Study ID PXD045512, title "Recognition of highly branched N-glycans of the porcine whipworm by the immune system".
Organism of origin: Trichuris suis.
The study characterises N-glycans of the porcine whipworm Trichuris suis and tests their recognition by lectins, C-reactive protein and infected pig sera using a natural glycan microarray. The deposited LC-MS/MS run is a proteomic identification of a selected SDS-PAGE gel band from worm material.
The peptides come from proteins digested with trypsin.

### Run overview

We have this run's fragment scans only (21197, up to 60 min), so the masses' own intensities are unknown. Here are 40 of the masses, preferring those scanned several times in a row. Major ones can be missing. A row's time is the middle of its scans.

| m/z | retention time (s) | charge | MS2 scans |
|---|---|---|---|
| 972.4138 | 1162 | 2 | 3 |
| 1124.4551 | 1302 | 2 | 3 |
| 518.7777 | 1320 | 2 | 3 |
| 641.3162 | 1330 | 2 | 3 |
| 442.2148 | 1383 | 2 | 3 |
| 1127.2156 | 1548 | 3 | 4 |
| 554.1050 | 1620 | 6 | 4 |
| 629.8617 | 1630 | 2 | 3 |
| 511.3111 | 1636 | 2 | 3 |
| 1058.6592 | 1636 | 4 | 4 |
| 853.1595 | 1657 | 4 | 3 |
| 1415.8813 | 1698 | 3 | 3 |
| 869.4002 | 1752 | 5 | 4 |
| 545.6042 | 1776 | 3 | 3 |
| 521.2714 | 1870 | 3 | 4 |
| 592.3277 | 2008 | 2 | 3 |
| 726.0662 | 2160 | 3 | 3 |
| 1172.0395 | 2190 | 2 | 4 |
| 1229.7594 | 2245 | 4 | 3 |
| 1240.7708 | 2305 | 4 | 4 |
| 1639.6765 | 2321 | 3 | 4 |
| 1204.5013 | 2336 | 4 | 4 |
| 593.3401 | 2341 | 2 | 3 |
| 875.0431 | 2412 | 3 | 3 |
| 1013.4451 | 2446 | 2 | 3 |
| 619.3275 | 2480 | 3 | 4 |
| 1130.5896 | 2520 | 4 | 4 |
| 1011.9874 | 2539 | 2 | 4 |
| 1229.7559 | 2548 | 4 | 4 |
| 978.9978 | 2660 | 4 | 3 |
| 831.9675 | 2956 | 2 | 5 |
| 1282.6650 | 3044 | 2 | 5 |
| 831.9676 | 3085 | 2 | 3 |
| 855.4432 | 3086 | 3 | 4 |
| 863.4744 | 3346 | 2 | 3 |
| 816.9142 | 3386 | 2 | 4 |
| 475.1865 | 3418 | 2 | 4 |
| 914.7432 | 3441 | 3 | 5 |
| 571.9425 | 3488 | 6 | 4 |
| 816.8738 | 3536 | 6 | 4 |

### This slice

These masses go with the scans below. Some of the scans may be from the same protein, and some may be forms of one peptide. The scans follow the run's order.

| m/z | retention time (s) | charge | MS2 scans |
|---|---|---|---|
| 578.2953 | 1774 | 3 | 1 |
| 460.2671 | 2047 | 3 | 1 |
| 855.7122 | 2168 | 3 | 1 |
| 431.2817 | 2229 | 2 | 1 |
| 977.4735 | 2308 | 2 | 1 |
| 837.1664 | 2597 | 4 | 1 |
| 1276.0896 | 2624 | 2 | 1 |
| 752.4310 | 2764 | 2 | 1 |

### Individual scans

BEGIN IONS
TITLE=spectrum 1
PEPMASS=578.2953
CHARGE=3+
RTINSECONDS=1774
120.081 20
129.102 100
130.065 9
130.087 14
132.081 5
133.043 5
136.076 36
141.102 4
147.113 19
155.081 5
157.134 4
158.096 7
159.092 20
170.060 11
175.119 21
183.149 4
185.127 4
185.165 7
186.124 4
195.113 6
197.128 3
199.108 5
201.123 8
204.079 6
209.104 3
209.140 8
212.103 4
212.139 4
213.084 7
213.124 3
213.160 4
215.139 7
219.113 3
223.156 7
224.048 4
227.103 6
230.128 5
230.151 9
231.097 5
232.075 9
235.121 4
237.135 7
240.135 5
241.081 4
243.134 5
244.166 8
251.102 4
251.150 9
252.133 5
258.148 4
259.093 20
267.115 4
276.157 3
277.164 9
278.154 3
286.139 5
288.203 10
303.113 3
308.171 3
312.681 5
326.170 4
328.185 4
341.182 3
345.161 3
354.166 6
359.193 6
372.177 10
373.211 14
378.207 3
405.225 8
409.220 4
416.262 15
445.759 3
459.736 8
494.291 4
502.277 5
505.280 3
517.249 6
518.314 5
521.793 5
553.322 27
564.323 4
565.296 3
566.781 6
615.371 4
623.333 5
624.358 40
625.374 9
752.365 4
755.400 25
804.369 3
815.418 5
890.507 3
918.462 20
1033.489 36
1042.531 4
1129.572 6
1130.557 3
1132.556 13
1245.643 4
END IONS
Call: TKEELVDYMAHQIR
Conf.: 99%
Source protein: Aldehyde dehydrogenase domain-containing protein (M514_09475, A0A085NA00)
Annotated peaks:
m/z 136.08: immonium Y
m/z 175.12: y1
m/z 212.14: b2-H2O
m/z 213.12: b2-NH3
m/z 230.15: b2
m/z 277.16: y4++
m/z 288.20: y2
m/z 312.68: y5++
m/z 328.19: internal LVD
m/z 341.18: b3-H2O
m/z 354.17: internal EEL-H2O
m/z 359.19: b3
m/z 372.18: internal EEL
m/z 378.21: y6++
m/z 416.26: y3
m/z 459.74: y7++
m/z 517.25: y8++
m/z 553.32: y4
m/z 566.78: y9++
m/z 624.36: y5
m/z 752.37: y12++
m/z 755.40: y6
m/z 815.42: b7
m/z 918.46: y7
m/z 1033.49: y8
m/z 1132.56: y9
m/z 1245.64: y10

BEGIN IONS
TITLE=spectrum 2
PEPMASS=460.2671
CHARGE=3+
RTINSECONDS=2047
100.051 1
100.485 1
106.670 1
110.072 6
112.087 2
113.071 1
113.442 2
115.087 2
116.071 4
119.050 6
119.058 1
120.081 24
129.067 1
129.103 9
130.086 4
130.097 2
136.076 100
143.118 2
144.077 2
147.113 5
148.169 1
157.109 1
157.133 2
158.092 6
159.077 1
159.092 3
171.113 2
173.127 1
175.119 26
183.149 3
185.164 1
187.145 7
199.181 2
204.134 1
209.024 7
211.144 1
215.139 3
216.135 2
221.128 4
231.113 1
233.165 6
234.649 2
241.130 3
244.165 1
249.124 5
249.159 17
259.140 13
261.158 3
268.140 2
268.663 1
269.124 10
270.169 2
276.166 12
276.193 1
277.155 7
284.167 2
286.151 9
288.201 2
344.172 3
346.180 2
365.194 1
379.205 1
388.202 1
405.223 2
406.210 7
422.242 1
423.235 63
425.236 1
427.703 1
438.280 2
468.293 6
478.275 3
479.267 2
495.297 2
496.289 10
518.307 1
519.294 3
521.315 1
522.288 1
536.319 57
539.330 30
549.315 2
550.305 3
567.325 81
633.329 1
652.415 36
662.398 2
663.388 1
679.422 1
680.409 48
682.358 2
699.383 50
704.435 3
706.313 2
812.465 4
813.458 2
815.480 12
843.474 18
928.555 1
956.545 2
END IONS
Call: ERPLAIYLFTR
Conf.: 99%
Source protein: Aldehyde dehydrogenase domain-containing protein (M514_09475, A0A085NA00)
Annotated peaks:
m/z 112.09: immonium R-NH3
m/z 120.08: immonium F
m/z 136.08: immonium Y
m/z 157.11: y1-H2O
m/z 158.09: y1-NH3
m/z 175.12: y1
m/z 183.15: internal PL-CO
m/z 211.14: internal PL
m/z 221.13: internal FT-CO
m/z 231.11: internal FT-H2O
m/z 233.17: internal LF-CO
m/z 249.12: internal FT
m/z 249.16: internal IY-CO
m/z 259.14: y2-NH3
m/z 261.16: internal LF
m/z 268.14: b2-H2O
m/z 268.66: y4++
m/z 269.12: b2-NH3
m/z 276.17: y2
m/z 277.16: internal IY
m/z 284.17: b5++
m/z 286.15: b2
m/z 365.19: b3-H2O
m/z 405.22: y3-H2O
m/z 406.21: y3-NH3
m/z 422.24: b7++
m/z 423.24: y3
m/z 438.28: internal RPLA
m/z 468.29: a4
m/z 478.28: b4-H2O
m/z 479.27: b4-NH3
m/z 496.29: b4
m/z 518.31: y4-H2O
m/z 519.29: y4-NH3
m/z 536.32: y4
m/z 539.33: a5
m/z 549.32: b5-H2O
m/z 550.31: b5-NH3
m/z 567.33: b5
m/z 652.42: a6
m/z 662.40: b6-H2O
m/z 663.39: b6-NH3
m/z 680.41: b6
m/z 682.36: y5-NH3
m/z 699.38: y5
m/z 812.47: y6
m/z 815.48: a7
m/z 843.47: b7

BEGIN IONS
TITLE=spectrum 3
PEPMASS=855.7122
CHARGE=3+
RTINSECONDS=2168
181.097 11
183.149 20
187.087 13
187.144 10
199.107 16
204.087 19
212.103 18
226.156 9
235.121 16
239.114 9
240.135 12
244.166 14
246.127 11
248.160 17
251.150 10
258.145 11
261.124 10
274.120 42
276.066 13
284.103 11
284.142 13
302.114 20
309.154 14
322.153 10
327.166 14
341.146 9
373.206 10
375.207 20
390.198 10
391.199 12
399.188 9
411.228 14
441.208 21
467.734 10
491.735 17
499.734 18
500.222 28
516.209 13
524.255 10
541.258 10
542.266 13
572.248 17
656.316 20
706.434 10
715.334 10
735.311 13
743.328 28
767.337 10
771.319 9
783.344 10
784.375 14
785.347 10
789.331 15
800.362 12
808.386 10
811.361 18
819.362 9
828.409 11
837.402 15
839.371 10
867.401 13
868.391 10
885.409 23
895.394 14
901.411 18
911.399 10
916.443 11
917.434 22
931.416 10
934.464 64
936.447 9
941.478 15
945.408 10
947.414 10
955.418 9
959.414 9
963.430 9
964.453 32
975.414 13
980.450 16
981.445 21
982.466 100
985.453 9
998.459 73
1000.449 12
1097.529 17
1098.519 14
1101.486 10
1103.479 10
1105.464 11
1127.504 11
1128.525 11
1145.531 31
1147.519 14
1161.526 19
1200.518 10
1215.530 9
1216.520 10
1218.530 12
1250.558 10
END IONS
Call: none found

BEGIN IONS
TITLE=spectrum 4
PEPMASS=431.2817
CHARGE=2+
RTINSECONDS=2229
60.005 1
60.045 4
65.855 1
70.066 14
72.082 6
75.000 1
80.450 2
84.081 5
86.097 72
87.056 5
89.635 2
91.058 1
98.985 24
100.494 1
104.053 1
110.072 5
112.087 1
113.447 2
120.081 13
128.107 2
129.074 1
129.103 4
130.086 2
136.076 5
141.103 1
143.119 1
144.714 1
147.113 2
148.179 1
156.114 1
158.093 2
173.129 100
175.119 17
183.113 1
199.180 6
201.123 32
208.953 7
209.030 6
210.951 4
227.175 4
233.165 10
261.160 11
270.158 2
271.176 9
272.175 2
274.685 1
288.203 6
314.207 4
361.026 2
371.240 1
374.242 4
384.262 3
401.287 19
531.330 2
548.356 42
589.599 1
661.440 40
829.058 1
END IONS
Call: SLLFLIR
Conf.: 50%
Close rivals: SIIFLLR, probability 50%
I/L variants: identical fragment masses.
Source protein: Major facilitator superfamily (MFS) profile domain-containing protein (M513_06367, A0A085M665)
Annotated peaks, taking the likeliest candidate:
m/z 60.05: a1
m/z 86.10: immonium L/I
m/z 112.09: immonium R-NH3
m/z 120.08: immonium F
m/z 158.09: y1-NH3
m/z 173.13: a2
m/z 175.12: y1
m/z 183.11: b2-H2O
m/z 199.18: internal LL-CO
m/z 201.12: b2
m/z 227.18: internal LL
m/z 233.17: internal LF-CO
m/z 261.16: internal LF
m/z 271.18: y2-NH3
m/z 274.69: y4++
m/z 288.20: y2
m/z 314.21: b3
m/z 374.24: internal LLF
m/z 384.26: y3-NH3
m/z 401.29: y3
m/z 531.33: y4-NH3
m/z 548.36: y4
m/z 661.44: y5

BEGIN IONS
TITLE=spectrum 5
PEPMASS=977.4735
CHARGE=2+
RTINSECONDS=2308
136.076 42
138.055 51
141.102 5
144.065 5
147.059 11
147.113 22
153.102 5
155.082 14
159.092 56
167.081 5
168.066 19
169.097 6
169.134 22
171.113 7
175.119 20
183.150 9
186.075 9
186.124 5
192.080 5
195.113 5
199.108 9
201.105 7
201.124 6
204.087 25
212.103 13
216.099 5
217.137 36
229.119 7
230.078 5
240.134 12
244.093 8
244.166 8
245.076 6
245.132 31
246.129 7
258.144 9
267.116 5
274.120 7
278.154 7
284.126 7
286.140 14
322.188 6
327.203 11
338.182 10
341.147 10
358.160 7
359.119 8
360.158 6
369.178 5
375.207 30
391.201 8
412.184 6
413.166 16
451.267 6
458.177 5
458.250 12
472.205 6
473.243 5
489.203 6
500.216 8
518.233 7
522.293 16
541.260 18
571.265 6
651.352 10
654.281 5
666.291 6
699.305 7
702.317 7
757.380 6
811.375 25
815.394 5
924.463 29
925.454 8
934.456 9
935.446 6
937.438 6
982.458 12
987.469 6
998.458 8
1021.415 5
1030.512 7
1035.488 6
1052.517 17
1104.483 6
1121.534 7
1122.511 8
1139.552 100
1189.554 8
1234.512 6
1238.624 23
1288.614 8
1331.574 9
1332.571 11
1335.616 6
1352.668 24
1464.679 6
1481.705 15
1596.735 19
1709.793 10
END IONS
Call: LMLDENVSQLC(+57.02)EALYR
Conf.: 99%
Source protein: Aldehyde dehydrogenase domain-containing protein (M514_09475, A0A085NA00)
Annotated peaks:
m/z 136.08: immonium Y
m/z 175.12: y1
m/z 217.14: a2
m/z 245.13: b2
m/z 338.18: y2
m/z 358.16: internal LDE
m/z 359.12: internal DEN
m/z 360.16: internal MLD
m/z 451.27: y3
m/z 472.21: internal LDEN
m/z 473.24: b4
m/z 489.20: internal MLDE
m/z 651.35: y5
m/z 699.31: b6-NH3
m/z 811.38: y6
m/z 815.39: b7
m/z 924.46: y7
m/z 1035.49: y8-NH3
m/z 1052.52: y8
m/z 1121.53: y9-H2O
m/z 1139.55: y9
m/z 1238.62: y10
m/z 1352.67: y11
m/z 1464.68: y12-NH3
m/z 1481.71: y12
m/z 1596.74: y13

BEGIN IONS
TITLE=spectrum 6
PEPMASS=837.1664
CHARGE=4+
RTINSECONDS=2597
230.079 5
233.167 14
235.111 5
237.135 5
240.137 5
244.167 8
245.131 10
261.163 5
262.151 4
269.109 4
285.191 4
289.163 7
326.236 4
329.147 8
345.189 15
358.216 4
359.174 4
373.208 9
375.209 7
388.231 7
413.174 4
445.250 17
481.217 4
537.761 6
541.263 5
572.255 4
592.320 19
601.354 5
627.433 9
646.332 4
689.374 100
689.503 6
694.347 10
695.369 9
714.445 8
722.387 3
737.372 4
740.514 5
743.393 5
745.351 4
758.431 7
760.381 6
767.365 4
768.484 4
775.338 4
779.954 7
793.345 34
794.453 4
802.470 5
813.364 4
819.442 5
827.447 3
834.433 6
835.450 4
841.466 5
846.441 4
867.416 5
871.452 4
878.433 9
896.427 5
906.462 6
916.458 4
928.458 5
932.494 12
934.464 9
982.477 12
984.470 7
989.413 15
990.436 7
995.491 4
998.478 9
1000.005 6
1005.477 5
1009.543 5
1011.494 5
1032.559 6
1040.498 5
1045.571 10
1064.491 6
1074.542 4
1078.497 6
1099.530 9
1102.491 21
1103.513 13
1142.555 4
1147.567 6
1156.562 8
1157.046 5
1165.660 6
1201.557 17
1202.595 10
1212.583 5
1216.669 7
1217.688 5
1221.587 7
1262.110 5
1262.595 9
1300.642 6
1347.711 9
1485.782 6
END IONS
Call: FIEC(+57.02)SHSGALVVNDVMVHMALETLPFGGVGR picked at isotope +3
Conf.: 75%
Close rivals: FIEC(+57.02)SHSGALVVN(+0.98)DVMVHMALETLPFGGVGR picked at isotope +2, probability 15%
A deamidated peptide is hard to tell from a heavier isotope of the unmodified one.
Source protein: Aldehyde dehydrogenase domain-containing protein (M514_09475, A0A085NA00)
Annotated peaks, taking the likeliest candidate:
m/z 233.17: a2
m/z 261.16: b2
m/z 329.15: internal VND
m/z 345.19: y7++
m/z 358.22: internal LPF
m/z 359.17: internal PFGG
m/z 388.23: y4
m/z 445.25: y5
m/z 592.32: y6
m/z 689.37: y7
m/z 802.47: y8
m/z 989.41: b9
m/z 998.48: b18++
m/z 1032.56: y10
m/z 1099.53: b20++
m/z 1102.49: b10
m/z 1201.56: b11
m/z 1216.67: y12
m/z 1262.11: b23-H2O++
m/z 1262.60: b23-NH3++
m/z 1300.64: b12
m/z 1347.71: y13

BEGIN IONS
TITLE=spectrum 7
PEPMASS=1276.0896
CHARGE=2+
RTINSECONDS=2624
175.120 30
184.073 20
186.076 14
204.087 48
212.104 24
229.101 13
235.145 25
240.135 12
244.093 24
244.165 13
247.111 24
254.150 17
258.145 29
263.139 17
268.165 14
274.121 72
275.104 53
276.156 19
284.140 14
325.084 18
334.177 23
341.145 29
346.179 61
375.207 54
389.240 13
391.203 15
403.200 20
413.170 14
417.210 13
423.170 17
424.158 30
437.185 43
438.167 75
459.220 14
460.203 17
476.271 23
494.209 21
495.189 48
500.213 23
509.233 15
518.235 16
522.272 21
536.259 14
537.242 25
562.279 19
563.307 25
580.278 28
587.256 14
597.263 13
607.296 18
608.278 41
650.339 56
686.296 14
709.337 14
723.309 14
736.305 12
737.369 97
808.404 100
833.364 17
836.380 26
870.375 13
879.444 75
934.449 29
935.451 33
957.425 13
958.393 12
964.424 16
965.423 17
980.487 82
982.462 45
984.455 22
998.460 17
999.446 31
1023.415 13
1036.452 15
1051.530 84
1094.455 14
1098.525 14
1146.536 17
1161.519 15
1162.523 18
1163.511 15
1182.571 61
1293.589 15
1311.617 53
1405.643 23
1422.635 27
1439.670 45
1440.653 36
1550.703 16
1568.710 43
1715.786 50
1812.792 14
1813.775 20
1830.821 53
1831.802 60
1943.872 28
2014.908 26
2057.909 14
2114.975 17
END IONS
Call: no reliable match
Part of the spectrum fits: LC(+57.02)YVALDFEQEMATAASSSSLEK, 2+, precursor 1275.60. Ions: b2 274.12, y2 276.16, y3 389.24, b3 437.19, y4 476.27, y5 563.31, y6 650.34, y7 737.37, y8 808.40, y9 879.44, y10 980.49, y11 1051.53, y12 1182.57, y13 1311.62, y14 1439.67, y15 1568.71, y16 1715.79

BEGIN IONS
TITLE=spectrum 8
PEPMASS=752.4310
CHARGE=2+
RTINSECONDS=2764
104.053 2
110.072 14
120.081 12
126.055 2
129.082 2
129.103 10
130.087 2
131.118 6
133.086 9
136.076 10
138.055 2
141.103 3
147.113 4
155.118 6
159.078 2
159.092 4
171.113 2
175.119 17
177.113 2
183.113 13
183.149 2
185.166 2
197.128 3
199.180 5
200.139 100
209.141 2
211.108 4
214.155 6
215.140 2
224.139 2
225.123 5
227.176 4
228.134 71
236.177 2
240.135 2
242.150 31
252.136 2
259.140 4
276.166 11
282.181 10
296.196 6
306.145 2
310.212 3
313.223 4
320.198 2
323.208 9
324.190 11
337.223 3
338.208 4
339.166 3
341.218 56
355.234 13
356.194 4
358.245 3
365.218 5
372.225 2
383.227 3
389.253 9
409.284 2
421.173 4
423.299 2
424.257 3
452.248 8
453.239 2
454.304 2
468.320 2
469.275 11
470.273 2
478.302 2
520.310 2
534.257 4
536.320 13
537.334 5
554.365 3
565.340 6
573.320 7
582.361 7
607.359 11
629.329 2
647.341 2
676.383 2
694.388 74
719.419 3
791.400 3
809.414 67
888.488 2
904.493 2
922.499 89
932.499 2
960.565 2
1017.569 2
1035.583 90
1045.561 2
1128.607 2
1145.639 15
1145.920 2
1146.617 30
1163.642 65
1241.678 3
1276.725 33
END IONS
Call: NLLQLLDSAFITR
Conf.: 99%
Source protein: Aldehyde dehydrogenase domain-containing protein (M514_09475, A0A085NA00)
Annotated peaks:
m/z 120.08: immonium F
m/z 159.08: internal SA
m/z 175.12: y1
m/z 197.13: internal IT-H2O
m/z 199.18: internal LL-CO
m/z 200.14: a2
m/z 211.11: b2-NH3
m/z 214.16: internal LQ-CO
m/z 215.14: internal IT
m/z 227.18: internal LL
m/z 228.13: b2
m/z 242.15: internal LQ
m/z 259.14: y2-NH3
m/z 276.17: y2
m/z 306.15: internal SAF
m/z 313.22: a3
m/z 323.21: b3-H2O
m/z 324.19: b3-NH3
m/z 341.22: b3
m/z 355.23: internal LLQ
m/z 372.23: y3-NH3
m/z 389.25: y3
m/z 421.17: internal DSAF
m/z 452.25: b4-NH3
m/z 453.24: y8-NH3++
m/z 468.32: internal LLQL
m/z 469.28: b4
m/z 536.32: y4
m/z 554.37: a5
m/z 565.34: b5-NH3
m/z 573.32: y10-H2O++
m/z 582.36: b5
m/z 607.36: y5
m/z 676.38: y6-H2O
m/z 694.39: y6
m/z 791.40: y7-H2O
m/z 809.41: y7
m/z 904.49: y8-H2O
m/z 922.50: y8
m/z 1017.57: y9-H2O
m/z 1035.58: y9
m/z 1145.64: y10-H2O
m/z 1146.62: y10-NH3
m/z 1163.64: y10
m/z 1276.73: y11

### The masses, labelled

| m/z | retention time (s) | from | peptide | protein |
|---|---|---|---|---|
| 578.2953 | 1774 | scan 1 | TKEELVDYMAHQIR | Aldehyde dehydrogenase domain-containing protein (A0A085NA00) |
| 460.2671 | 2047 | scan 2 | ERPLAIYLFTR | Aldehyde dehydrogenase domain-containing protein (A0A085NA00) |
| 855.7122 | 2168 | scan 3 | unassigned | - |
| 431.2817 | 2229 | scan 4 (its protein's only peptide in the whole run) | SLLFLIR (I or L uncertain) | Major facilitator superfamily (MFS) profile domain-containing protein (A0A085M665) (rests on one peptide) |
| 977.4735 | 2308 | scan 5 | LMLDENVSQLC(+57.02)EALYR | Aldehyde dehydrogenase domain-containing protein (A0A085NA00) |
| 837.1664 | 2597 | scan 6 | FIEC(+57.02)SHSGALVVNDVMVHMALETLPFGGVGR picked at isotope +3 (uncertain) | Aldehyde dehydrogenase domain-containing protein (A0A085NA00) |
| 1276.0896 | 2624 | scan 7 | unassigned | - |
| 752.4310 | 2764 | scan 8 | NLLQLLDSAFITR | Aldehyde dehydrogenase domain-containing protein (A0A085NA00) |

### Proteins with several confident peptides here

- Scans 1, 2, 5, 6 and 8: 5 peptides of Aldehyde dehydrogenase domain-containing protein (M514_09475, A0A085NA00). These scans cover residues 68-83, 123-135, 330-343, 432-442 and 450-480 of its 563 residues.